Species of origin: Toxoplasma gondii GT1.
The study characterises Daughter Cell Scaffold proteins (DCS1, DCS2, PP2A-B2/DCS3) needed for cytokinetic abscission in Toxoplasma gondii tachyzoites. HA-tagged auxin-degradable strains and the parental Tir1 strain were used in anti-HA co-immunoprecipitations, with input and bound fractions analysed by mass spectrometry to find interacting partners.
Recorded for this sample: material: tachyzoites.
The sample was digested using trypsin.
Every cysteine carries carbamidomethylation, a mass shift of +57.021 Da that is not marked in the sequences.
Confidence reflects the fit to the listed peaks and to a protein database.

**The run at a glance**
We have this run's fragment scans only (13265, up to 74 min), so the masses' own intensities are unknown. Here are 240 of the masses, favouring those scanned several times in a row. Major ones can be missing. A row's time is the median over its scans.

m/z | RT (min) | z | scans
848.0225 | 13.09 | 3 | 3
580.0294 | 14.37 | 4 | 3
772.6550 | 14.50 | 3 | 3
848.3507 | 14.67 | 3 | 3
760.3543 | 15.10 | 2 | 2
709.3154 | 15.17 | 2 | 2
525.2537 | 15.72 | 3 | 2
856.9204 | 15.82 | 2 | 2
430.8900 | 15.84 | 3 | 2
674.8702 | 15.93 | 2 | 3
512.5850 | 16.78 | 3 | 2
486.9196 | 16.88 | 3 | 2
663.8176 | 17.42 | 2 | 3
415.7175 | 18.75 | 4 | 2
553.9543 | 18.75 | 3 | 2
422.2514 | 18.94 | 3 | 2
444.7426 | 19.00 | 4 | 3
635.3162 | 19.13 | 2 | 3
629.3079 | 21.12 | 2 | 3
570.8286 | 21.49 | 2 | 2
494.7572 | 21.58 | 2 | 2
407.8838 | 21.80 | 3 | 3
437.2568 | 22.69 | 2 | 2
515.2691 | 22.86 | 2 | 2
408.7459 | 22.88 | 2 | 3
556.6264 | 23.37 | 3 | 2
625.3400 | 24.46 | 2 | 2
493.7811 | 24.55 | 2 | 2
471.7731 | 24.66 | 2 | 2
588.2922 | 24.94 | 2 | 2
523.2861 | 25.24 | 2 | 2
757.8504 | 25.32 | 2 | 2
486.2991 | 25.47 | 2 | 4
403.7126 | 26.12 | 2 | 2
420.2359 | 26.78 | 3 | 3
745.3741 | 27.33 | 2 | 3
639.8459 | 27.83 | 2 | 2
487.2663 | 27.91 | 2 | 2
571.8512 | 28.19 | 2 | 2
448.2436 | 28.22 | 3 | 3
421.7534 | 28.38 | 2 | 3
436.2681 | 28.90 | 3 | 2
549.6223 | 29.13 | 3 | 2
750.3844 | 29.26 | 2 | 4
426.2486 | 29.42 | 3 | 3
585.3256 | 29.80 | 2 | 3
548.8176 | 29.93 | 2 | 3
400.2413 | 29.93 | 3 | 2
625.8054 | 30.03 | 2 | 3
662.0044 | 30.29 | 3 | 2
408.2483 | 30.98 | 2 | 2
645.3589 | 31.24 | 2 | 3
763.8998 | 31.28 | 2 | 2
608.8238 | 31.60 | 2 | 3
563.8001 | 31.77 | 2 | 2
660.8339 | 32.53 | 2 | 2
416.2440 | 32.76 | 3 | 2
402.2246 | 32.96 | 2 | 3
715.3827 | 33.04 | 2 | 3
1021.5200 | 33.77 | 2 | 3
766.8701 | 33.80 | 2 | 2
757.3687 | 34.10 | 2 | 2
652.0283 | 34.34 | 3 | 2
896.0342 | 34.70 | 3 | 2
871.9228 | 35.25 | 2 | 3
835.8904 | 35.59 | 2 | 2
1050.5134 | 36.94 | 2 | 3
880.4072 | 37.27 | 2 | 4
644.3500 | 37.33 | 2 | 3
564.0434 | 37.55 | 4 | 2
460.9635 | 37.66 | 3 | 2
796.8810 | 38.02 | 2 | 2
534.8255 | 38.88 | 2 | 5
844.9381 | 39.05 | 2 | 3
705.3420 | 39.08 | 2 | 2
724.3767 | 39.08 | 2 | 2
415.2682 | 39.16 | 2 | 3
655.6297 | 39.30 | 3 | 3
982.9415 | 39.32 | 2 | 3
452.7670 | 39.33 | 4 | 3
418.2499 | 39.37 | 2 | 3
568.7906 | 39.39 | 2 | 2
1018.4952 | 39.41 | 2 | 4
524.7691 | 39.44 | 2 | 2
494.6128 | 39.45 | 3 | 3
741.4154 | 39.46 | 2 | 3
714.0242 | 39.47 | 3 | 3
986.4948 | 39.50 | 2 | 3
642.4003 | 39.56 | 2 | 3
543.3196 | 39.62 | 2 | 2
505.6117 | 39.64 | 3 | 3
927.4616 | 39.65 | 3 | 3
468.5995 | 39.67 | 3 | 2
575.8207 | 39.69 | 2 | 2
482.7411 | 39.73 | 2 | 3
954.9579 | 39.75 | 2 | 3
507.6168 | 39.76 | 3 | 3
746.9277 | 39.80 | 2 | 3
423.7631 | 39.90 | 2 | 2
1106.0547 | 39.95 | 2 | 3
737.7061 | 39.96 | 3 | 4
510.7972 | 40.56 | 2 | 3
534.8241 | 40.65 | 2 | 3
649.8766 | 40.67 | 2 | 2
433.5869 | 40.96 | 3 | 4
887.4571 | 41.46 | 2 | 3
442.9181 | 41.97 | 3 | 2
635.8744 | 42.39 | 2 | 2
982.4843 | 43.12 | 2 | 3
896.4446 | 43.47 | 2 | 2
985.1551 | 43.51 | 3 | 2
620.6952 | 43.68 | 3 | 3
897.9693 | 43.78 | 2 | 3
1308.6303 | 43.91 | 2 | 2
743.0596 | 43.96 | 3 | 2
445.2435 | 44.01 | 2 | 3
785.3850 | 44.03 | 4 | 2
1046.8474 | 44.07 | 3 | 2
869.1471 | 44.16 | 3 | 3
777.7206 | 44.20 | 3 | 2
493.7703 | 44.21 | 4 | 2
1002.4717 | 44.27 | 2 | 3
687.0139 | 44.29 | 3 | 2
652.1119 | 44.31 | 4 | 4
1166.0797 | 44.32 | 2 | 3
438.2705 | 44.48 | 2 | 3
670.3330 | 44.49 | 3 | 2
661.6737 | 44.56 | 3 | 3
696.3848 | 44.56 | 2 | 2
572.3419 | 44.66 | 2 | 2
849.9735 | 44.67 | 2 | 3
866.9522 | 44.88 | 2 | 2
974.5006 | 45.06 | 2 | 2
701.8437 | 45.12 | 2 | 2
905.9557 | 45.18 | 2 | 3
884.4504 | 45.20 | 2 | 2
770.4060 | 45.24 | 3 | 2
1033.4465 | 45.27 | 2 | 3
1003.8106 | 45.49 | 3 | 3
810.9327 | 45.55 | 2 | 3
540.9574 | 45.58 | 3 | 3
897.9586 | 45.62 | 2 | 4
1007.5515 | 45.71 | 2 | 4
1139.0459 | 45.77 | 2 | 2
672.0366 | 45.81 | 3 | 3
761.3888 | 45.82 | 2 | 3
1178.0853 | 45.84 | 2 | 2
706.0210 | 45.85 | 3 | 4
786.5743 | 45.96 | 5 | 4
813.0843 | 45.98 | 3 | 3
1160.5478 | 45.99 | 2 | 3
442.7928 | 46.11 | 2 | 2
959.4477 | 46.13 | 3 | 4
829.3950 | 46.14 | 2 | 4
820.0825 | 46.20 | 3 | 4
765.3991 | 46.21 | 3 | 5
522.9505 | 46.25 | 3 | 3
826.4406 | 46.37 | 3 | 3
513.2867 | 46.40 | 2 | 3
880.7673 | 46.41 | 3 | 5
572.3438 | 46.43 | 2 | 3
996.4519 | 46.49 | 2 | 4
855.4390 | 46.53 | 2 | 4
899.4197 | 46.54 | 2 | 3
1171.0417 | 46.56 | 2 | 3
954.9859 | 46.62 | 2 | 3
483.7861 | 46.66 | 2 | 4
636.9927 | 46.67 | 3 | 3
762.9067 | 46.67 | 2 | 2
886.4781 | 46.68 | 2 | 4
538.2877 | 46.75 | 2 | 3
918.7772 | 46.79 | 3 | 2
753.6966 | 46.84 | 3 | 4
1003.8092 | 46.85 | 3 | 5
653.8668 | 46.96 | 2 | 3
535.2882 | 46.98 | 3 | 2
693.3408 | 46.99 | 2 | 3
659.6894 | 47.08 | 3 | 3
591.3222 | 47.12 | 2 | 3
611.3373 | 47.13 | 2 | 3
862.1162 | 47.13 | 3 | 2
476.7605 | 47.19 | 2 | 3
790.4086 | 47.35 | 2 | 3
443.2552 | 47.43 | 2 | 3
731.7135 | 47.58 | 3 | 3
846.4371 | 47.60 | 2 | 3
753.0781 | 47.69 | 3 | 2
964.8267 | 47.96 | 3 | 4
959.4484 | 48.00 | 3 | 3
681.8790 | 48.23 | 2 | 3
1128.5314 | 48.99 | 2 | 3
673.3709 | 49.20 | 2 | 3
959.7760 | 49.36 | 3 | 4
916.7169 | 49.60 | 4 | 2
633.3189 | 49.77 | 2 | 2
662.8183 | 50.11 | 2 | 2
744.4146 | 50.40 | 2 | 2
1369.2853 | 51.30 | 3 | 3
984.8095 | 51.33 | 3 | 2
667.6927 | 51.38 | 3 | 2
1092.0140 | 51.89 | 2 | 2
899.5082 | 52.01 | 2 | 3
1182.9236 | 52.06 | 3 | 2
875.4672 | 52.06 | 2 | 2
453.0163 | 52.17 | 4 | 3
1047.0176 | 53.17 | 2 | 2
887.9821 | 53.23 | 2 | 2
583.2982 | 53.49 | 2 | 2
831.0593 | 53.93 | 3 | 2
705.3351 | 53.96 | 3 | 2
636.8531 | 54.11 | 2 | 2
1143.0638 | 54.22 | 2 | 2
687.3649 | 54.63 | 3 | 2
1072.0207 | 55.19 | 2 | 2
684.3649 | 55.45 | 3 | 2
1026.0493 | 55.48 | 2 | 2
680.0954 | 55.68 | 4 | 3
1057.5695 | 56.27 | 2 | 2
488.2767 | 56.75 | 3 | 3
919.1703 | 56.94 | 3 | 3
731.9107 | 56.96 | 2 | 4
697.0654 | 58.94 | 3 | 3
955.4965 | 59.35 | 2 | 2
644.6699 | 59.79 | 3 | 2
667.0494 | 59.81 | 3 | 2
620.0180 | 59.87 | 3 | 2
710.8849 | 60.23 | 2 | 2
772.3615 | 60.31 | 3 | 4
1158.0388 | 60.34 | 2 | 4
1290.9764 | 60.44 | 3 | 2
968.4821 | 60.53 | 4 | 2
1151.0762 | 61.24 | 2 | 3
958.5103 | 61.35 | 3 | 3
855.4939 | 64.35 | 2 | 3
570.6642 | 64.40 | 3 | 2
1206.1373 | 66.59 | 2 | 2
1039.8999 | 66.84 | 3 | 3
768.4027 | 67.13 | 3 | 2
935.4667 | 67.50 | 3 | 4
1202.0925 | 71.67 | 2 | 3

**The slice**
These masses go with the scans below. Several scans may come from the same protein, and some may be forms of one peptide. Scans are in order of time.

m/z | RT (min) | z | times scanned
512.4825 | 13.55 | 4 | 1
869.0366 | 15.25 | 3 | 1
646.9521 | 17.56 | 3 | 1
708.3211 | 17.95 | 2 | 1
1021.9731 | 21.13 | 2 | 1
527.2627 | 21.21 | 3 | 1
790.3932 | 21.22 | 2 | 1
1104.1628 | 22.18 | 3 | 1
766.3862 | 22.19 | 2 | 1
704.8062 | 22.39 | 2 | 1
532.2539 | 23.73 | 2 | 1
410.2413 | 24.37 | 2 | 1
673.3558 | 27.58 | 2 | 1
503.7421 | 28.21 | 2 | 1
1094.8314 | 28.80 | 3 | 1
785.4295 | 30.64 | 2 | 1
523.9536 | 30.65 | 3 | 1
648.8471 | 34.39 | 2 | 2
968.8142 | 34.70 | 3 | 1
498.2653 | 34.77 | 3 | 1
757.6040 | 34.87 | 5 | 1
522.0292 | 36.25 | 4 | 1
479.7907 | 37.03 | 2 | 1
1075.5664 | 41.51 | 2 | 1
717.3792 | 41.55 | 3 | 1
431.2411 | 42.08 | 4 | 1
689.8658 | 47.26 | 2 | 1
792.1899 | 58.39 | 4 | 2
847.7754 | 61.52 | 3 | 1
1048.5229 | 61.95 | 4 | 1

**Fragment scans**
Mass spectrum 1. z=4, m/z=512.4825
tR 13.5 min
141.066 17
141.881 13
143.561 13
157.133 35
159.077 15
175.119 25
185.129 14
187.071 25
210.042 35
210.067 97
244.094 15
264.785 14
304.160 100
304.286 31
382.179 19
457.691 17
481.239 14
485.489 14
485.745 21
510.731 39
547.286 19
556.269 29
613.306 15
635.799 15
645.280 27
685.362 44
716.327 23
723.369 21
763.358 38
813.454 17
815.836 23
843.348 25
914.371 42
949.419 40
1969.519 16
Candidate: LACRPAADGDAGESEKDER (high)
Source protein: Uncharacterized protein (TGGT1_276890, S7UZS6)
Peak assignments: {"y1+ +R": 175.119, "y2+ +E": 304.160, "y4+ +KD": 547.286, "y6+ +SE": 763.358, "y6++": 382.179, "y8+ +GE": 949.419, "y9++ +A": 510.731, "y18+++": 645.280, "b2+ +LA": 185.129, "b7-NH3+": 723.369, "a2+": 157.133, "int(ADG)": 244.094}

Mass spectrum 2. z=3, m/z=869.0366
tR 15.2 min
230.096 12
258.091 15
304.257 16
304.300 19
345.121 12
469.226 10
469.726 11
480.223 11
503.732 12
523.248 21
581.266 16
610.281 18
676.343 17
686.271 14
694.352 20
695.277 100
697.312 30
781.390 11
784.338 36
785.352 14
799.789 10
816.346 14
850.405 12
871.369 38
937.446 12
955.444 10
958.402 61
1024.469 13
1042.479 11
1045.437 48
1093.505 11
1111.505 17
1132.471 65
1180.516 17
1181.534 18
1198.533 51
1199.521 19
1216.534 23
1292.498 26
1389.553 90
Candidate: EAAHATLSSSSSSPCSSSSSSSSSSSR (very high)
Source protein: Zinc finger PHD-type domain-containing protein (TGGT1_271740, S7WCQ5)
Peak assignments: {"y5+": 523.248, "y6+ +S": 610.281, "y7+ +S": 697.312, "y8+ +S": 784.338, "y9+ +S": 871.369, "y10+ +S": 958.402, "y11+ +S": 1045.437, "y12+ +S": 1132.471, "y13+ +C": 1292.498, "y14+ +P": 1389.553, "y14++": 695.277, "b5+": 480.223, "b6+ +T": 581.266, "b7+ +L": 694.352, "b8+ +S": 781.390, "b10+ +SS": 955.444, "b11+ +S": 1042.479, "b13+ +SS": 1216.534, "y14-H2O++": 686.271, "b7-H2O+": 676.343, "b9-H2O+": 850.405, "b10-H2O+": 937.446, "b10-H2O++": 469.226, "b11-H2O+": 1024.469, "b12-H2O+": 1111.505, "b13-H2O+": 1198.533, "int(PC-CO)": 230.096, "int(PC)": 258.091, "int(SPC)": 345.121, "b10-H2O++ iso1": 469.726}

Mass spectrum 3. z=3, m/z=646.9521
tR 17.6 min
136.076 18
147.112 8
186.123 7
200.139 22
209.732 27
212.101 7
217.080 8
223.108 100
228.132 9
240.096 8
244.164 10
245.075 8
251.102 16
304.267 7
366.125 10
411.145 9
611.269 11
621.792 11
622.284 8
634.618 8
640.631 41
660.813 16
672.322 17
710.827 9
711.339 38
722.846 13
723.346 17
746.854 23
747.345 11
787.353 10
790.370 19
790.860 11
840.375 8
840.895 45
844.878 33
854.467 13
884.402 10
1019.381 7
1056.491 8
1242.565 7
Candidate: SYDETTGESDHQQWKK (high)
Source protein: Rhoptry neck protein 4 (RON4, B6KJ32)
Peak assignments: {"y1+ +K": 147.112, "y6+": 854.467, "y10+": 1242.565, "y10++": 621.792, "y11++ +T": 672.322, "y12++ +T": 722.846, "y13++ +E": 787.353, "y14++ +D": 844.878, "b2+ +SY": 251.102, "b3+ +D": 366.125, "a2+": 223.108, "imm. Y": 136.076, "y12++ iso1": 723.346}

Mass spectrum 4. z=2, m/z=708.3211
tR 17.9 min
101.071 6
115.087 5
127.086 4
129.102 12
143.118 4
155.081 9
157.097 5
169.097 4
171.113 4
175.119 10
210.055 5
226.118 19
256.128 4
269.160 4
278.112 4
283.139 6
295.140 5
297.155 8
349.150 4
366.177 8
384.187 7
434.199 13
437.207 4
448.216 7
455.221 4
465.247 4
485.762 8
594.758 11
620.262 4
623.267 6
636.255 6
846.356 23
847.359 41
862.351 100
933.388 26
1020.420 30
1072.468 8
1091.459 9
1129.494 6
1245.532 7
Candidate: VAGPASAPESDSGDR (very high)
Source protein: Peptidase family T4 protein (TGGT1_232060, S7WBQ0)
Peak assignments: {"y1+ +R": 175.119, "y4+ +SGD": 434.199, "y6+ +SD": 636.255, "y8+ +PE": 862.351, "y9+ +A": 933.388, "y10+ +S": 1020.420, "y11+ +A": 1091.459, "y12++ +P": 594.758, "y13+ +G": 1245.532, "y13++": 623.267, "b2+ +VA": 171.113, "b6-H2O+": 465.247, "a2+": 143.118, "int(GP-CO)": 127.086, "int(GP)": 155.081, "int(PA)": 169.097, "int(AGP)": 226.118, "int(PAS)": 256.128, "int(AGPA)": 297.155}

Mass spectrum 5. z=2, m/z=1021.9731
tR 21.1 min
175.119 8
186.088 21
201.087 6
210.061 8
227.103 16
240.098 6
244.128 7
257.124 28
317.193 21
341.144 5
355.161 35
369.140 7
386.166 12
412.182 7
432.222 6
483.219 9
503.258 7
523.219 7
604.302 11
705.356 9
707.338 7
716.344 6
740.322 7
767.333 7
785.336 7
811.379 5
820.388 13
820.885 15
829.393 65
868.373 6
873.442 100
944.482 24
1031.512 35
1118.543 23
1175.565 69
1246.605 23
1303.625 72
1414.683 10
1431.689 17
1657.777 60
Candidate: ANAEPEQGAGSSAPATTADAAR (very high)
Source protein: PCI domain-containing protein (TGGT1_292220, A0A125YZM3)
Peak assignments: {"y1+ +R": 175.119, "y3+ +AA": 317.193, "y4+ +D": 432.222, "y5+ +A": 503.258, "y6+ +T": 604.302, "y7+ +T": 705.356, "y9+ +PA": 873.442, "y10+ +A": 944.482, "y11+ +S": 1031.512, "y12+ +S": 1118.543, "y13+ +G": 1175.565, "y14+ +A": 1246.605, "y15+ +G": 1303.625, "y16+ +Q": 1431.689, "y16++": 716.344, "y18+ +PE": 1657.777, "y18++": 829.393, "b2+ +AN": 186.088, "b3+ +A": 257.124, "b4+ +E": 386.166, "b5+ +P": 483.219, "b7+ +EQ": 740.322, "b9+ +GA": 868.373, "y16-H2O++": 707.338, "y18-H2O++": 820.388, "y18-NH3++": 820.885, "b3-NH3+": 240.098, "b4-NH3+": 369.140, "int(AE)": 201.087, "int(EP)": 227.103, "int(PEQ)": 355.161, "int(NAEP)": 412.182}

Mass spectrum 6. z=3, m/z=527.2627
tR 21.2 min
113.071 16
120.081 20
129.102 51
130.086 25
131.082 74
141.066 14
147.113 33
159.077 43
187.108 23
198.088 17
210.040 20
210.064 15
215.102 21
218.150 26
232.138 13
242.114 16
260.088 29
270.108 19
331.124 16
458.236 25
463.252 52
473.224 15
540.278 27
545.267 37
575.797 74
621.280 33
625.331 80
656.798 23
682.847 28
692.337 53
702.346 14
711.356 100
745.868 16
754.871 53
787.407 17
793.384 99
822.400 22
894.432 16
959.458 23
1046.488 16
Candidate: ASGDVATRPFDSGTAK (very high)
Source protein: Rhoptry neck protein 4 (RON4, B6KJ32)
Peak assignments: {"y1+ +K": 147.113, "y2+ +A": 218.150, "y5+ +SGT": 463.252, "y8+ +PFD": 822.400, "y10++ +TR": 540.278, "y11++ +A": 575.797, "y12++ +V": 625.331, "y13++ +D": 682.847, "y14++ +G": 711.356, "y15++ +S": 754.871, "b2+ +AS": 159.077, "b4+ +GD": 331.124, "y1-H2O+": 129.102, "y1-NH3+": 130.086, "y14-H2O++": 702.346, "y15-H2O++": 745.868, "b2-H2O+": 141.066, "b3-H2O+": 198.088, "a2+": 131.082, "int(DV-CO)": 187.108, "int(DV)": 215.102, "int(SGD)": 260.088, "imm. F": 120.081}

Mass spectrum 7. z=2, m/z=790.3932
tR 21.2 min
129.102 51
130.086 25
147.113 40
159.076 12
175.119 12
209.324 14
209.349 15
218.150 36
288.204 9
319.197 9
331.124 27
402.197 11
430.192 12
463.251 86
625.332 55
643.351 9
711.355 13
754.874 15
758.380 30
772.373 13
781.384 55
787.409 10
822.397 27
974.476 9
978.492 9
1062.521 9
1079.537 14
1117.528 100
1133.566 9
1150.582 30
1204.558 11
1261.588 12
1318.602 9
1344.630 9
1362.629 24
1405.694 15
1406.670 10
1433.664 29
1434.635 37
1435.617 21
Same neutral mass as scan 6, at another charge and at about the same time. Recurring here: scan 6's b4+, y1+, y2+, y5+, y8+, y12++, y14++ and y15++.
Candidate: ASGDVATRPFDSGTAK (very high)
Source protein: Rhoptry neck protein 4 (RON4, B6KJ32)
Peak assignments: {"y1+ +K": 147.113, "y2+ +A": 218.150, "y3+ +T": 319.197, "y5+ +SG": 463.251, "y8+ +PFD": 822.397, "y9+ +R": 978.492, "y11+ +AT": 1150.582, "y12++ +V": 625.332, "y14++ +GD": 711.355, "y15++ +S": 754.874, "b2+ +AS": 159.076, "b4+ +GD": 331.124, "b5+ +V": 430.192, "b8+ +ATR": 758.380, "b11+ +PFD": 1117.528, "b12+ +S": 1204.558, "b13+ +G": 1261.588, "b14+ +T": 1362.629, "b15+ +A": 1433.664, "y1-H2O+": 129.102, "y1-NH3+": 130.086, "y10-NH3+": 1062.521, "y11-NH3+": 1133.566, "b14-H2O+": 1344.630, "a5+": 402.197, "precursor-H2O++": 781.384}

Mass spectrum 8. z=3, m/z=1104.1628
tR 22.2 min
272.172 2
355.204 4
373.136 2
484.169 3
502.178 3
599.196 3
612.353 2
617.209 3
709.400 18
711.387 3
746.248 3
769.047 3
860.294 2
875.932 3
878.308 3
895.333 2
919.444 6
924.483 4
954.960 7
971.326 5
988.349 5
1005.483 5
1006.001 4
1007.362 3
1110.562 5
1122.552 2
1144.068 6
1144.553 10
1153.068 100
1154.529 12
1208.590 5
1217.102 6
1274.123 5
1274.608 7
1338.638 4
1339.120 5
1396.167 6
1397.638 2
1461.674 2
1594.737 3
Candidate: ESSSEDENQPPTTASRPSNGEGESQPPTAAPR (high)
Source protein: Rhoptry neck protein 4 (RON4, B6KJ32)
Peak assignments: {"y2+ +PR": 272.172, "y6+": 612.353, "y7+ +P": 709.400, "y7++": 355.204, "y9+ +SQ": 924.483, "y11+ +GE": 1110.562, "y16+": 1594.737, "y17++ +R": 875.932, "y18++ +S": 919.444, "y19++ +A": 954.960, "y20++ +T": 1005.483, "y23++ +PPT": 1153.068, "y24++ +Q": 1217.102, "y25++ +N": 1274.123, "y26++ +E": 1338.638, "y27++ +D": 1396.167, "b8+": 878.308, "y23-H2O++": 1144.068, "y23-NH3++": 1144.553, "y24-NH3++": 1208.590, "b4-H2O+": 373.136, "b5-H2O+": 502.178, "b6-H2O+": 617.209, "b7-H2O+": 746.248, "b8-H2O+": 860.294, "b9-H2O+": 988.349}

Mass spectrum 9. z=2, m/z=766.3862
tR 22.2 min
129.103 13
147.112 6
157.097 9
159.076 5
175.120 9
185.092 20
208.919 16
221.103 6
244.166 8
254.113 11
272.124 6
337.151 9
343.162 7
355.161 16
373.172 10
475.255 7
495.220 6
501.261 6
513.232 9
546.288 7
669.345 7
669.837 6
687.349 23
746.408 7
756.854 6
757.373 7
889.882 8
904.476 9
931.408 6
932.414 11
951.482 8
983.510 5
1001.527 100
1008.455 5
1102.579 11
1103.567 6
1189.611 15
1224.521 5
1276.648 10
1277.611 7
Candidate: ASPSSTPSASLAGSSPK (very high)
Source protein: Zinc finger PHD-type domain-containing protein (TGGT1_271740, S7WCQ5)
Peak assignments: {"y1+ +K": 147.112, "y2+ +P": 244.166, "y5+ +GSS": 475.255, "y6+ +A": 546.288, "y8+ +SL": 746.408, "y10+ +SA": 904.476, "y11+ +P": 1001.527, "y11++": 501.261, "y12+ +T": 1102.579, "y13+ +S": 1189.611, "y14+ +S": 1276.648, "y15++ +P": 687.349, "b2+ +AS": 159.076, "b4+ +PS": 343.162, "y1-H2O+": 129.103, "y11-H2O+": 983.510, "b6-H2O+": 513.232, "precursor-H2O++": 757.373, "int(SP-CO)": 157.097, "int(SP)": 185.092, "int(SPS-H2O)": 254.113, "int(SPS)": 272.124, "int(PSST)": 373.172}

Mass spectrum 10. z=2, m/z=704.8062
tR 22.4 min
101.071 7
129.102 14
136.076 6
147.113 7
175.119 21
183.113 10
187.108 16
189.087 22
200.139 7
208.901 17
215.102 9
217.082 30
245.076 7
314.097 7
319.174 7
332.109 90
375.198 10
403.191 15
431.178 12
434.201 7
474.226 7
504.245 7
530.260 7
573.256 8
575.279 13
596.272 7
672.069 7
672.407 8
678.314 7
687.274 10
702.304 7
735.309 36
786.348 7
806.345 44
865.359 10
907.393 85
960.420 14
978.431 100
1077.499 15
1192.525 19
Candidate: SEDVATACAEAER (very high)
Source protein: Peptidase family T4 protein (TGGT1_232060, S7WBQ0)
Peak assignments: {"y1+ +R": 175.119, "y3+ +AE": 375.198, "y4+ +E": 504.245, "y5+ +A": 575.279, "y6+ +C": 735.309, "y7+ +A": 806.345, "y8+ +T": 907.393, "y9+ +A": 978.431, "y10+ +V": 1077.499, "y11+ +D": 1192.525, "b2+ +SE": 217.082, "b3+ +D": 332.109, "b4+ +V": 431.178, "y9-H2O+": 960.420, "b3-H2O+": 314.097, "a2+": 189.087, "int(DV-CO)": 187.108, "int(DV)": 215.102, "int(ED)": 245.076}

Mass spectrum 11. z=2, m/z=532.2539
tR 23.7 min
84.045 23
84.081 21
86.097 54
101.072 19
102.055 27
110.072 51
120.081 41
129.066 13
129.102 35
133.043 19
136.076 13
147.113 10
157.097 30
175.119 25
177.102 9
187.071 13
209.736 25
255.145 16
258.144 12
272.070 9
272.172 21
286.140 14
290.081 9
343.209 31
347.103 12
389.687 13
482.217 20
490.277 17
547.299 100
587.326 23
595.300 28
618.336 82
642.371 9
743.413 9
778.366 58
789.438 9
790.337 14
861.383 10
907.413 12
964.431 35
Candidate: VGECAGFAPR (very high)
Source protein: Peptidase family T4 protein (TGGT1_232060, S7WBQ0)
Peak assignments: {"y1+ +R": 175.119, "y2+ +P": 272.172, "y3+ +A": 343.209, "y4+ +F": 490.277, "y5+ +G": 547.299, "y6+ +A": 618.336, "y7+ +C": 778.366, "y7++": 389.687, "y8+ +E": 907.413, "y9+ +G": 964.431, "b2+ +VG": 157.097, "b3+ +E": 286.140, "y2-NH3+": 255.145, "a2+": 129.102, "a3+": 258.144, "int(AG-CO)": 101.072, "int(AG)": 129.066, "int(GE)": 187.071, "int(EC-H2O)": 272.070, "int(EC)": 290.081, "int(GEC)": 347.103, "imm. E-H2O": 84.045, "imm. E": 102.055, "imm. F": 120.081, "imm. C(cam)": 133.043}

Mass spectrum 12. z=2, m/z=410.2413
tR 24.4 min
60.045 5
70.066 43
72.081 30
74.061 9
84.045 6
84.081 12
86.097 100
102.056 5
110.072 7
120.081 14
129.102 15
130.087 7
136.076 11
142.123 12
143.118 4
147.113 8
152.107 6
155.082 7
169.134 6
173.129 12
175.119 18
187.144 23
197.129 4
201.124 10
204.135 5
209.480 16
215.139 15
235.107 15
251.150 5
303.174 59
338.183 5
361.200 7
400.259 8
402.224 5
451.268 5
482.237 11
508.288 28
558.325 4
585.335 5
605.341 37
Candidate: LTPGIYR (high)
Source protein: a variant or close relative of Rhoptry neck protein 4 (RON4, B6KJ32)
Peak assignments: {"y1+ +R": 175.119, "y2+ +Y": 338.183, "y3+ +I": 451.268, "y4+ +G": 508.288, "y5+ +P": 605.341, "y5++": 303.174, "b2+ +LT": 215.139, "b2-H2O+": 197.129, "a2+": 187.144, "int(PG)": 155.082, "imm. P": 70.066, "imm. T": 74.061, "imm. L/I": 86.097, "imm. Y": 136.076}

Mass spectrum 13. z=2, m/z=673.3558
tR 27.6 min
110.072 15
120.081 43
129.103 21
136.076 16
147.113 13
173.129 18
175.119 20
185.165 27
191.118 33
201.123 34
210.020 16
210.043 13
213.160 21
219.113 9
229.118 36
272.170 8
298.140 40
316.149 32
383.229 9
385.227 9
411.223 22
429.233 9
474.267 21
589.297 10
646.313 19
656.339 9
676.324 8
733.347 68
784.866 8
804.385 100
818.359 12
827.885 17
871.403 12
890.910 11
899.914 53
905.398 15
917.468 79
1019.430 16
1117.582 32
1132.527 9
Candidate: VESIIAGSDTTPR (very high)
Source protein: Rhoptry neck protein 4 (RON4, B6KJ32)
Peak assignments: {"y1+ +R": 175.119, "y2+ +P": 272.170, "y4+ +TT": 474.267, "y5+ +D": 589.297, "y6+ +S": 676.324, "y7+ +G": 733.347, "y8+ +A": 804.385, "y9+ +I": 917.468, "y11+ +SI": 1117.582, "b2+ +VE": 229.118, "b3+ +S": 316.149, "b4+ +I": 429.233, "b3-H2O+": 298.140, "b4-H2O+": 411.223, "a2+": 201.123}

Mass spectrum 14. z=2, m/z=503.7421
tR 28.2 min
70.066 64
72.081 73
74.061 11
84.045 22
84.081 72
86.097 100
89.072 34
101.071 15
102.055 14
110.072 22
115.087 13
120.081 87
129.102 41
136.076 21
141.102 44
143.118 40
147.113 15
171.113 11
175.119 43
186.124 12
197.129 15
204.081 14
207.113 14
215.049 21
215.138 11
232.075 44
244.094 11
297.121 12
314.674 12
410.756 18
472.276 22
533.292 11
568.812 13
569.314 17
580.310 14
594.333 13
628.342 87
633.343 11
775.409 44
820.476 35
Candidate: ACFPENLR (high)
Source protein: PCI domain-containing protein (TGGT1_292220, A0A125YZM3)
Peak assignments: {"y1+ +R": 175.119, "y5+": 628.342, "y5++": 314.674, "y6+ +F": 775.409, "b2+ +AC": 232.075, "a2+": 204.081, "int(EN)": 244.094, "imm. P": 70.066, "imm. E-H2O": 84.045, "imm. L/I": 86.097, "imm. E": 102.055, "imm. F": 120.081}

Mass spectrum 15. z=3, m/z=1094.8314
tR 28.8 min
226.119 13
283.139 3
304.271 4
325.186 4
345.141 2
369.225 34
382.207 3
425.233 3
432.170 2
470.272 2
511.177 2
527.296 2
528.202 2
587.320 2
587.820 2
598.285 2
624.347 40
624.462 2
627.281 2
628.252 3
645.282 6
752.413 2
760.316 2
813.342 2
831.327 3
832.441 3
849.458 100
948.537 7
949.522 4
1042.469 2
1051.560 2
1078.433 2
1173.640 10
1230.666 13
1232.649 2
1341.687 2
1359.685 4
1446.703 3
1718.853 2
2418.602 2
Candidate: SQESNVDAGSGTSTNEGGGTSEGPQVPQPGTPPR (high)
Source protein: a variant or close relative of Rhoptry neck protein 4 (RON4, B6KJ32)
Peak assignments: {"y3+ +PPR": 369.225, "y4+ +T": 470.272, "y5+ +G": 527.296, "y6+ +P": 624.347, "y7+ +Q": 752.413, "y8+ +P": 849.458, "y8++": 425.233, "y9+ +V": 948.537, "y11+ +PQ": 1173.640, "y11++": 587.320, "y12+ +G": 1230.666, "y13+ +E": 1359.685, "y18+": 1718.853, "b3+ +SQE": 345.141, "b4+ +S": 432.170, "b6+ +NV": 645.282, "b7+ +D": 760.316, "y8-NH3+": 832.441, "y13-H2O+": 1341.687, "b5-H2O+": 528.202, "b6-H2O+": 627.281, "b6-NH3+": 628.252, "b8-H2O+": 813.342, "int(PQ)": 226.119, "int(GPQ)": 283.139, "int(PQV)": 325.186, "int(GPQV)": 382.207, "y11++ iso1": 587.820}

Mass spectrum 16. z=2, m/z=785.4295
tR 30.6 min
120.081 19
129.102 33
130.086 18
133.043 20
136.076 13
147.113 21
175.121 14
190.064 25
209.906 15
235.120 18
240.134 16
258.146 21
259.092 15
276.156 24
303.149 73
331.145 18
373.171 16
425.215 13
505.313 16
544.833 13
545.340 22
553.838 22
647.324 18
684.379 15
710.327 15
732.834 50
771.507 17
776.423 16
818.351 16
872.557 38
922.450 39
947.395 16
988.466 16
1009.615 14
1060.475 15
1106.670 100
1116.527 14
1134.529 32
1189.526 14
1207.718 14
Candidate: TTCTPHTLLLVASR (very high)
Source protein: PCI domain-containing protein (TGGT1_292220, A0A125YZM3)
Peak assignments: {"y1+ +R": 175.121, "y5+": 545.340, "y7+ +LL": 771.507, "y8+ +T": 872.557, "y9+ +H": 1009.615, "y9++": 505.313, "y10+ +P": 1106.670, "y10++": 553.838, "y11+ +T": 1207.718, "y12++ +C": 684.379, "y10-H2O++": 544.833, "precursor-H2O++": 776.423, "int(VAS-H2O)": 240.134, "int(VAS)": 258.146, "imm. C(cam)": 133.043}

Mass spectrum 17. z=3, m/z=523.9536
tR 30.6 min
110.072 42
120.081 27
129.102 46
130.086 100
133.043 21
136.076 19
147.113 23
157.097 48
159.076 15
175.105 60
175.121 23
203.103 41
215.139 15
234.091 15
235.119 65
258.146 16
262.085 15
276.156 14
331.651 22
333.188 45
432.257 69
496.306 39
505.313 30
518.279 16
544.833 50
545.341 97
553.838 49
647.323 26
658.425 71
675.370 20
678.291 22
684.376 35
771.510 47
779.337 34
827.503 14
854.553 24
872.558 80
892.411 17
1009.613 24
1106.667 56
Same neutral mass as scan 16, in a different charge state and at about the same time. Recurring here: scan 16's y5+, y7+, y8+, y9+, y9++, y10+, y10++ and y12++.
Candidate: TTCTPHTLLLVASR (very high)
Source protein: PCI domain-containing protein (TGGT1_292220, A0A125YZM3)
Peak assignments: {"y1+ +R": 175.121, "y3+ +AS": 333.188, "y4+ +V": 432.257, "y5+ +L": 545.341, "y6+ +L": 658.425, "y7+ +L": 771.510, "y8+ +T": 872.558, "y9+ +H": 1009.613, "y9++": 505.313, "y10+ +P": 1106.667, "y10++": 553.838, "y12++ +CT": 684.376, "b2+ +TT": 203.103, "y8-H2O+": 854.553, "y9-H2O++": 496.306, "y10-H2O++": 544.833, "y12-H2O++": 675.370, "a2+": 175.105, "precursor-NH3+++": 518.279, "int(AS)": 159.076, "int(TL)": 215.139, "int(TC-CO)": 234.091, "int(PH)": 235.119, "int(VAS)": 258.146, "int(TC)": 262.085, "imm. H": 110.072, "imm. C(cam)": 133.043}

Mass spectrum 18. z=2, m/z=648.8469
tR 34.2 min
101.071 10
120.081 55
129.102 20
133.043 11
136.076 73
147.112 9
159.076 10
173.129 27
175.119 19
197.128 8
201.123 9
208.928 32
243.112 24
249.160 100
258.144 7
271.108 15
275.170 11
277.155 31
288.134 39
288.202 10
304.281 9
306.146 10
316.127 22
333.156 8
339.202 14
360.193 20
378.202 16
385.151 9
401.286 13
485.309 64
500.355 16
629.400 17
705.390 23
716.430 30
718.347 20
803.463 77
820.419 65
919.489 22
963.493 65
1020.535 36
Candidate: no confident match

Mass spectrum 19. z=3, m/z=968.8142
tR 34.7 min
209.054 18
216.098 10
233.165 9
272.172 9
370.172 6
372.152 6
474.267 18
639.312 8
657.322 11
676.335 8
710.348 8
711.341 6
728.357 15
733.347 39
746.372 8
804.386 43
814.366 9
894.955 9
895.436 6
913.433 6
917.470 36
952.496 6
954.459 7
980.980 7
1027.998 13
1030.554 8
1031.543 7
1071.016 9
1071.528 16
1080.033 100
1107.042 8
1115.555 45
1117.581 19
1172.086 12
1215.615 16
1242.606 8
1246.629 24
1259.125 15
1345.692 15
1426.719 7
Compared with scan 13, the neutral mass is about 1558.72 Da heavier. Recurring here: scan 13's y2+, y4+, y6+, y7+, y8+, y9+ and y11+.
Candidate: TASQSSLAPTGDNNSKVESIIAGSDTTPR (very high)
Source protein: Rhoptry neck protein 4 (RON4, B6KJ32)
Peak assignments: {"y2+ +PR": 272.172, "y4+ +TT": 474.267, "y6+ +SD": 676.335, "y7+ +G": 733.347, "y8+ +A": 804.386, "y9+ +I": 917.470, "y10+ +I": 1030.554, "y11+ +S": 1117.581, "y12+ +E": 1246.629, "y13+ +V": 1345.692, "y17++": 894.955, "y19++ +GD": 980.980, "y21++ +PT": 1080.033, "y22++ +A": 1115.555, "y23++ +L": 1172.086, "y24++ +S": 1215.615, "y25++ +S": 1259.125, "b8+": 746.372, "y21-H2O++": 1071.016, "y21-NH3++": 1071.528, "y22-NH3++": 1107.042, "b4-H2O+": 370.172, "b7-H2O+": 657.322, "b8-H2O+": 728.357, "int(SQ)": 216.098}

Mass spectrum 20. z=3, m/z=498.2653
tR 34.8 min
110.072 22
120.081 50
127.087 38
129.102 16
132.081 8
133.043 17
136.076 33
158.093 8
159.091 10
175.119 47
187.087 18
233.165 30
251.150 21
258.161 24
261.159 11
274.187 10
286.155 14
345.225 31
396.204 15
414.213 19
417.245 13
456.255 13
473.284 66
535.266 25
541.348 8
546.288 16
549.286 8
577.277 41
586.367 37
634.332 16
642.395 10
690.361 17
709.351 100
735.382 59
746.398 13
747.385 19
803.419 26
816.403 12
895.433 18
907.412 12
Candidate: HLYYLGCIQAVR (very high)
Source protein: PCI domain-containing protein (TGGT1_292220, A0A125YZM3)
Peak assignments: {"y1+ +R": 175.119, "y2+ +V": 274.187, "y3+ +A": 345.225, "y4+ +Q": 473.284, "y5+ +I": 586.367, "y6+ +C": 746.398, "y7+ +G": 803.419, "b2+ +HL": 251.150, "b3+ +Y": 414.213, "b4+ +Y": 577.277, "b5+ +L": 690.361, "b6+ +G": 747.385, "b7+ +C": 907.412, "y1-NH3+": 158.093, "y4-NH3+": 456.255, "b3-H2O+": 396.204, "a4+": 549.286, "imm. H": 110.072, "imm. C(cam)": 133.043, "imm. Y": 136.076}

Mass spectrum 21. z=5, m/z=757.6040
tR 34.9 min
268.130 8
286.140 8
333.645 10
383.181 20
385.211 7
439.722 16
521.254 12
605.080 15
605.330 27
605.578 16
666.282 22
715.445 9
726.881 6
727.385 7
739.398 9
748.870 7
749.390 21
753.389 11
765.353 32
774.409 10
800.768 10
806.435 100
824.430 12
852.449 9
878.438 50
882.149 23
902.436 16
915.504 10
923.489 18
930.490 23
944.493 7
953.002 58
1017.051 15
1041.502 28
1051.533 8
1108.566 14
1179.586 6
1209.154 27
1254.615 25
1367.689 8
Candidate: HSSPQEVLYVGGIPSTVKPQQVHVLGPTVSDESRR (high)
Source protein: Rhoptry neck protein 4 (RON4, B6KJ32)
Peak assignments: {"y13++": 726.881, "y17++": 953.002, "y18++ +K": 1017.051, "y22++": 1209.154, "y22+++": 806.435, "y25+++ +GGI": 882.149, "b6+": 666.282, "b6++": 333.645, "b7+ +V": 765.353, "b7++": 383.181, "b8+ +L": 878.438, "b8++": 439.722, "b9+ +Y": 1041.502, "b9++": 521.254, "b12+ +VGG": 1254.615, "b13+ +I": 1367.689, "y17-NH3++": 944.493, "b11-H2O+": 1179.586, "b21-NH3++": 1108.566, "int(PST-H2O)": 268.130, "int(PST)": 286.140, "int(PSTV)": 385.211, "y13++ iso1": 727.385}

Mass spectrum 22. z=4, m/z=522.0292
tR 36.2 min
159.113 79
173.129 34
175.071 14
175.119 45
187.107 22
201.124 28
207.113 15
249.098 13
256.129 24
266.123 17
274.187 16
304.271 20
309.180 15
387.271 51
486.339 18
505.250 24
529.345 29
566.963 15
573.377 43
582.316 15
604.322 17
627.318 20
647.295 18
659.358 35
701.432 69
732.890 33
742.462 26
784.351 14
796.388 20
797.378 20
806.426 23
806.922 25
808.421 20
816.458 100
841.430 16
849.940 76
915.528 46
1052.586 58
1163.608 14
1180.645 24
Candidate: LSSVSFFHQHVDGASVLVR (very high)
Source protein: Rhoptry neck protein 4 (RON4, B6KJ32)
Peak assignments: {"y1+ +R": 175.119, "y2+ +V": 274.187, "y3+ +L": 387.271, "y4+ +V": 486.339, "y5+ +S": 573.377, "y7+ +GA": 701.432, "y8+ +D": 816.458, "y9+ +V": 915.528, "y10+ +H": 1052.586, "y11+ +Q": 1180.645, "y12++ +H": 659.358, "y13++ +F": 732.890, "y14++ +F": 806.426, "y15++ +S": 849.940, "y15+++": 566.963, "b2+ +LS": 201.124, "y11-NH3+": 1163.608, "y11-NH3++": 582.316, "y15-NH3++": 841.430, "a2+": 173.129, "int(SV-CO)": 159.113, "int(SS)": 175.071, "int(SV)": 187.107, "y14++ iso1": 806.922}

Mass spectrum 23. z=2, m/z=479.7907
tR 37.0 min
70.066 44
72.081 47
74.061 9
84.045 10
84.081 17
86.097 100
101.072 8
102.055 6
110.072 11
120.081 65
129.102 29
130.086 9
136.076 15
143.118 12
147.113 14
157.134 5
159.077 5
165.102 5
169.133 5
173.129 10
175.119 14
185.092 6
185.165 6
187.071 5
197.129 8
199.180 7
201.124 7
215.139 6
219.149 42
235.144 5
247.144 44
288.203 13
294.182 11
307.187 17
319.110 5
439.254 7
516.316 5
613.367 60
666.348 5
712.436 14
Candidate: VFVPVELR (very high)
Source protein: Zinc finger PHD-type domain-containing protein (TGGT1_271740, S7WCQ5)
Peak assignments: {"y1+ +R": 175.119, "y2+ +L": 288.203, "y4+ +VE": 516.316, "y5+ +P": 613.367, "y5++": 307.187, "y6+ +V": 712.436, "b2+ +VF": 247.144, "a2+": 219.149, "int(VP-CO)": 169.133, "int(VP)": 197.129, "int(PVEL)": 439.254, "imm. P": 70.066, "imm. V": 72.081, "imm. E-H2O": 84.045, "imm. L/I": 86.097, "imm. E": 102.055, "imm. F": 120.081}

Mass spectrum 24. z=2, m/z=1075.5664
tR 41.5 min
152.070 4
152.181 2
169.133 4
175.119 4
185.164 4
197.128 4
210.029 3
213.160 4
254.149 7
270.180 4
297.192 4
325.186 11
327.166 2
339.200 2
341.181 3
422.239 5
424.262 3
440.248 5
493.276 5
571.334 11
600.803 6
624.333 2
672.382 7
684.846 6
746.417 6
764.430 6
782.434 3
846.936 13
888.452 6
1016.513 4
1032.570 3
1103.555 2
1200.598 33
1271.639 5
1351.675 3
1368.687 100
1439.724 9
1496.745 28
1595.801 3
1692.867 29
Candidate: VLGSTPVGAPAPSGASETPLWR (very high)
Source protein: PCI domain-containing protein (TGGT1_292220, A0A125YZM3)
Peak assignments: {"y1+ +R": 175.119, "y4+ +PLW": 571.334, "y5+ +T": 672.382, "y7+ +SE": 888.452, "y9+ +GA": 1016.513, "y10+ +S": 1103.555, "y11+ +P": 1200.598, "y11++": 600.803, "y12+ +A": 1271.639, "y13+ +P": 1368.687, "y13++": 684.846, "y14+ +A": 1439.724, "y15+ +G": 1496.745, "y16+ +V": 1595.801, "y17+ +P": 1692.867, "y17++": 846.936, "b2+ +VL": 213.160, "b3+ +G": 270.180, "b9+": 782.434, "b4-H2O+": 339.200, "b5-H2O+": 440.248, "b9-H2O+": 764.430, "a2+": 185.164, "int(PV-CO)": 169.133, "int(PV)": 197.128, "int(PVG)": 254.149, "int(PVGA)": 325.186, "int(PVGAP)": 422.239, "int(PVGAPA)": 493.276}

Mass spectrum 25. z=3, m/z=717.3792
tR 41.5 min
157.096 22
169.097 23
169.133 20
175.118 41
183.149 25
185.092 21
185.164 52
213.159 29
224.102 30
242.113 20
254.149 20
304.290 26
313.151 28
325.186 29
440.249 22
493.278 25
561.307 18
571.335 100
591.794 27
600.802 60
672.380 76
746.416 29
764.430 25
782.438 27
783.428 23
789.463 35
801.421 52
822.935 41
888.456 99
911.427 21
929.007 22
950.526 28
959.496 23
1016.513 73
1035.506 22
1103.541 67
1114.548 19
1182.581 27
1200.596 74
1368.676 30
The same neutral mass as scan 24, at another charge and at about the same time. Recurring here: scan 24's y4+, y5+, y7+, y9+, y10+, y11+, y11++ and y13+.
Candidate: VLGSTPVGAPAPSGASETPLWR (very high)
Source protein: PCI domain-containing protein (TGGT1_292220, A0A125YZM3)
Peak assignments: {"y1+ +R": 175.118, "y4+ +PLW": 571.335, "y5+ +T": 672.380, "y6+ +E": 801.421, "y7+ +S": 888.456, "y8+ +A": 959.496, "y9+ +G": 1016.513, "y10+ +S": 1103.541, "y11+ +P": 1200.596, "y11++": 600.802, "y13+ +PA": 1368.676, "b2+ +VL": 213.159, "b9+": 782.438, "b11+ +PA": 950.526, "y11-H2O+": 1182.581, "y11-H2O++": 591.794, "b5-H2O+": 440.249, "b9-H2O+": 764.430, "a2+": 185.164, "int(VG)": 157.096, "int(AP)": 169.097, "int(PS)": 185.092, "int(PSG-H2O)": 224.102, "int(PSG)": 242.113, "int(PVG)": 254.149, "int(APSG)": 313.151, "int(PVGA)": 325.186, "int(PVGAPA)": 493.278}

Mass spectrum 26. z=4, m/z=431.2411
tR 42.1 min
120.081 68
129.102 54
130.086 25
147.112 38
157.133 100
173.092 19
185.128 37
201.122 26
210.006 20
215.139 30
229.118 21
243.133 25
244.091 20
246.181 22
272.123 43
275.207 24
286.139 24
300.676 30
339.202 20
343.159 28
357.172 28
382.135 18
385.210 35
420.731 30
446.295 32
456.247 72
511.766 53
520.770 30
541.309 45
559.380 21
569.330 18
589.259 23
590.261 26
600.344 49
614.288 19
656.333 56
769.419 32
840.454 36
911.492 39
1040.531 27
Candidate: AILDGVIEAAIDHEKK (very high)
Source protein: PCI domain-containing protein (TGGT1_292220, A0A125YZM3)
Peak assignments: {"y1+ +K": 147.112, "y2+ +K": 275.207, "y4+ +HE": 541.309, "y5+ +D": 656.333, "y6+ +I": 769.419, "y6++": 385.210, "y7+ +A": 840.454, "y7++": 420.731, "y8+ +A": 911.492, "y8++": 456.247, "y9+ +E": 1040.531, "y9++": 520.770, "b2+ +AI": 185.128, "b6+": 569.330, "y1-H2O+": 129.102, "y1-NH3+": 130.086, "y9-H2O++": 511.766, "a2+": 157.133, "int(LD-CO)": 201.122, "int(IE-CO)": 215.139, "int(LD)": 229.118, "int(IE)": 243.133, "int(DGV)": 272.123, "int(LDG)": 286.139, "int(DHE)": 382.135}

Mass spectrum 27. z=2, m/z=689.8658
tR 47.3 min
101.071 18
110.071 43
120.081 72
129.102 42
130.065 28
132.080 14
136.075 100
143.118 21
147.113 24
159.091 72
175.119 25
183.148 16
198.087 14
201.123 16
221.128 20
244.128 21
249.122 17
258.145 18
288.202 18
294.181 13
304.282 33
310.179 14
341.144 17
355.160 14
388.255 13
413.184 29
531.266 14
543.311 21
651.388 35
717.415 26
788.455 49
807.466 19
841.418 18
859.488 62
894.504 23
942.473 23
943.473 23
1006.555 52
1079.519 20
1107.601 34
Candidate: N(deam)GVTFAASELLQK (high)
Source protein: Peptidase family T4 protein (TGGT1_232060, S7WBQ0)
Peak assignments: {"y1+ +K": 147.113, "y3+ +LQ": 388.255, "y6+ +SEL": 717.415, "y7+ +A": 788.455, "y8+ +A": 859.488, "y9+ +F": 1006.555, "y10+ +T": 1107.601, "y1-H2O+": 129.102, "y2-NH3+": 258.145, "b4-H2O+": 355.160, "a3+": 244.128, "imm. Q": 101.071, "imm. F": 120.081}

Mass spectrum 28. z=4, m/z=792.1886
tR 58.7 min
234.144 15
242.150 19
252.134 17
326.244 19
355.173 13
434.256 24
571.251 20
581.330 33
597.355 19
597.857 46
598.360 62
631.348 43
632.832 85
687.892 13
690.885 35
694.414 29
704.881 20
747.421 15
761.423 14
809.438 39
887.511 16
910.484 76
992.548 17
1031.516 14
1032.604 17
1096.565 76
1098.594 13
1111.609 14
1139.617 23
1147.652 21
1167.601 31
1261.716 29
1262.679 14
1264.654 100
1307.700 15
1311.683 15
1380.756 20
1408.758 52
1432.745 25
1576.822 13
Candidate: no peptide assigned

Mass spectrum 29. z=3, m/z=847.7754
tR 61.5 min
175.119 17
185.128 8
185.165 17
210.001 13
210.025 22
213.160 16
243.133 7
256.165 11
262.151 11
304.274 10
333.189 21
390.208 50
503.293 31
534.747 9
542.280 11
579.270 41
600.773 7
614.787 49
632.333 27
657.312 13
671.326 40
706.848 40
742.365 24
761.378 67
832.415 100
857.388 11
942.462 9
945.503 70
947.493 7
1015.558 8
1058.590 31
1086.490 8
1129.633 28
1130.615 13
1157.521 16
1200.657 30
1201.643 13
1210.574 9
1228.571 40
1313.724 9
Candidate: VLEEADEATQAAIAALLAEEIGASR (very high)
Source protein: Zinc finger PHD-type domain-containing protein (TGGT1_271740, S7WCQ5)
Peak assignments: {"y1+ +R": 175.119, "y2+ +S": 262.151, "y3+ +A": 333.189, "y4+ +G": 390.208, "y5+ +I": 503.293, "y6+ +E": 632.333, "y7+ +E": 761.378, "y8+ +A": 832.415, "y9+ +L": 945.503, "y10+ +L": 1058.590, "y11+ +A": 1129.633, "y12+ +A": 1200.657, "y13+ +I": 1313.724, "b2+ +VL": 213.160, "b5+ +EEA": 542.280, "b6+ +D": 657.312, "b8+ +EA": 857.388, "b10+ +TQ": 1086.490, "b11+ +A": 1157.521, "b12+ +A": 1228.571, "b12-H2O+": 1210.574, "a2+": 185.165, "int(AI)": 185.128, "int(LE)": 243.133, "int(AAI)": 256.165}

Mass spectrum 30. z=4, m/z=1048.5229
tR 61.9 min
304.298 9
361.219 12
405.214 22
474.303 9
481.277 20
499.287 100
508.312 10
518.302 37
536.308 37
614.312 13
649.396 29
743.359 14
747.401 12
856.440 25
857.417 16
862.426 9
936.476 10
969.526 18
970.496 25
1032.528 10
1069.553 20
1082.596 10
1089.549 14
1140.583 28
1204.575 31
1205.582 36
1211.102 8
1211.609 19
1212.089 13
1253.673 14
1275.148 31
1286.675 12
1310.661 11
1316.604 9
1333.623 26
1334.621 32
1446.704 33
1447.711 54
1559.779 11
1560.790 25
Candidate: GKLEDDQALVALCSAAGAFVDAWQHQQQALILEDPGTPK (high)
Source protein: Rhoptry neck protein 4 (RON4, B6KJ32)
Peak assignments: {"y5+": 499.287, "y6+ +D": 614.312, "y7+ +E": 743.359, "y8+ +L": 856.440, "y9+ +I": 969.526, "y10+ +L": 1082.596, "y21++": 1211.102, "y23++ +GA": 1275.148, "y24++ +A": 1310.661, "b8+": 857.417, "b9+ +L": 970.496, "b10+ +V": 1069.553, "b11+ +A": 1140.583, "b12+ +L": 1253.673, "y5-H2O+": 481.277, "b27-H2O++": 1446.704, "y21++ iso1": 1211.609}

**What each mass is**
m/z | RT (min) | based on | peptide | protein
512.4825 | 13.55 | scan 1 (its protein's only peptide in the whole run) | LACRPAADGDAGESEKDER | Uncharacterized protein (S7UZS6) (rests on one peptide)
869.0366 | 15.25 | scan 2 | EAAHATLSSSSSSPCSSSSSSSSSSSR | Zinc finger PHD-type domain-containing protein (S7WCQ5)
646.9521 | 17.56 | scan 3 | SYDETTGESDHQQWKK | RON4
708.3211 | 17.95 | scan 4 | VAGPASAPESDSGDR | Peptidase family T4 protein (S7WBQ0)
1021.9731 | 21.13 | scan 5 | ANAEPEQGAGSSAPATTADAAR | PCI domain-containing protein (A0A125YZM3)
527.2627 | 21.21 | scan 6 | ASGDVATRPFDSGTAK | RON4
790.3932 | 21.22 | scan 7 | ASGDVATRPFDSGTAK | RON4
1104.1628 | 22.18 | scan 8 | ESSSEDENQPPTTASRPSNGEGESQPPTAAPR | RON4
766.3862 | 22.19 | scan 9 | ASPSSTPSASLAGSSPK | Zinc finger PHD-type domain-containing protein (S7WCQ5)
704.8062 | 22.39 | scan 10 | SEDVATACAEAER | Peptidase family T4 protein (S7WBQ0)
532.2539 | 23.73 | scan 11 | VGECAGFAPR | Peptidase family T4 protein (S7WBQ0)
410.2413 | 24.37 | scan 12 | LTPGIYR | a variant or close relative of RON4
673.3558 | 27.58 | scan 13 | VESIIAGSDTTPR | RON4
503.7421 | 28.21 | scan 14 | ACFPENLR | PCI domain-containing protein (A0A125YZM3)
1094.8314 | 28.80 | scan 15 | SQESNVDAGSGTSTNEGGGTSEGPQVPQPGTPPR | a variant or close relative of RON4
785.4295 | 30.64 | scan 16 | TTCTPHTLLLVASR | PCI domain-containing protein (A0A125YZM3)
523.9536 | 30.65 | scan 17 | TTCTPHTLLLVASR | PCI domain-containing protein (A0A125YZM3)
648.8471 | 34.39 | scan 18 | no label | -
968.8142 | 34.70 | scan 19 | TASQSSLAPTGDNNSKVESIIAGSDTTPR | RON4
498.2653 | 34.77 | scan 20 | HLYYLGCIQAVR | PCI domain-containing protein (A0A125YZM3)
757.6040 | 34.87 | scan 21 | HSSPQEVLYVGGIPSTVKPQQVHVLGPTVSDESRR | RON4
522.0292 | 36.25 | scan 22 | LSSVSFFHQHVDGASVLVR | RON4
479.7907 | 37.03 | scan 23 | VFVPVELR | Zinc finger PHD-type domain-containing protein (S7WCQ5)
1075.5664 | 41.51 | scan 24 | VLGSTPVGAPAPSGASETPLWR | PCI domain-containing protein (A0A125YZM3)
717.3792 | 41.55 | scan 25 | VLGSTPVGAPAPSGASETPLWR | PCI domain-containing protein (A0A125YZM3)
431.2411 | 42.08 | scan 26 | AILDGVIEAAIDHEKK | PCI domain-containing protein (A0A125YZM3)
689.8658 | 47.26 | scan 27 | N(deam)GVTFAASELLQK | Peptidase family T4 protein (S7WBQ0)
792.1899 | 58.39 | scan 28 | no label | -
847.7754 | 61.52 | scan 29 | VLEEADEATQAAIAALLAEEIGASR | Zinc finger PHD-type domain-containing protein (S7WCQ5)
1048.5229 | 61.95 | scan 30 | GKLEDDQALVALCSAAGAFVDAWQHQQQALILEDPGTPK | RON4

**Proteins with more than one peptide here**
- Scans 2, 9, 23 and 29: 4 peptides of Zinc finger PHD-type domain-containing protein (TGGT1_271740, S7WCQ5). These scans cover residues 448-472, 1017-1051 and 1337-1353 of its 1992 residues.
- Scans 3, 6, 7, 8, 12, 13, 15, 19, 21, 22 and 30: 10 peptides of Rhoptry neck protein 4 (RON4, B6KJ32) or of its close relatives.
- Scans 4, 10, 11 and 27: 4 peptides of Peptidase family T4 protein (TGGT1_232060, S7WBQ0). These scans cover residues 167-179, 182-196, 283-292 and 355-367 of its 469 residues.
- Scans 5, 14, 16, 17, 20, 24, 25 and 26: 6 peptides of PCI domain-containing protein (TGGT1_292220, A0A125YZM3). These scans cover residues 64-77, 89-110, 198-219, 295-302, 310-321 and 465-480 of its 561 residues.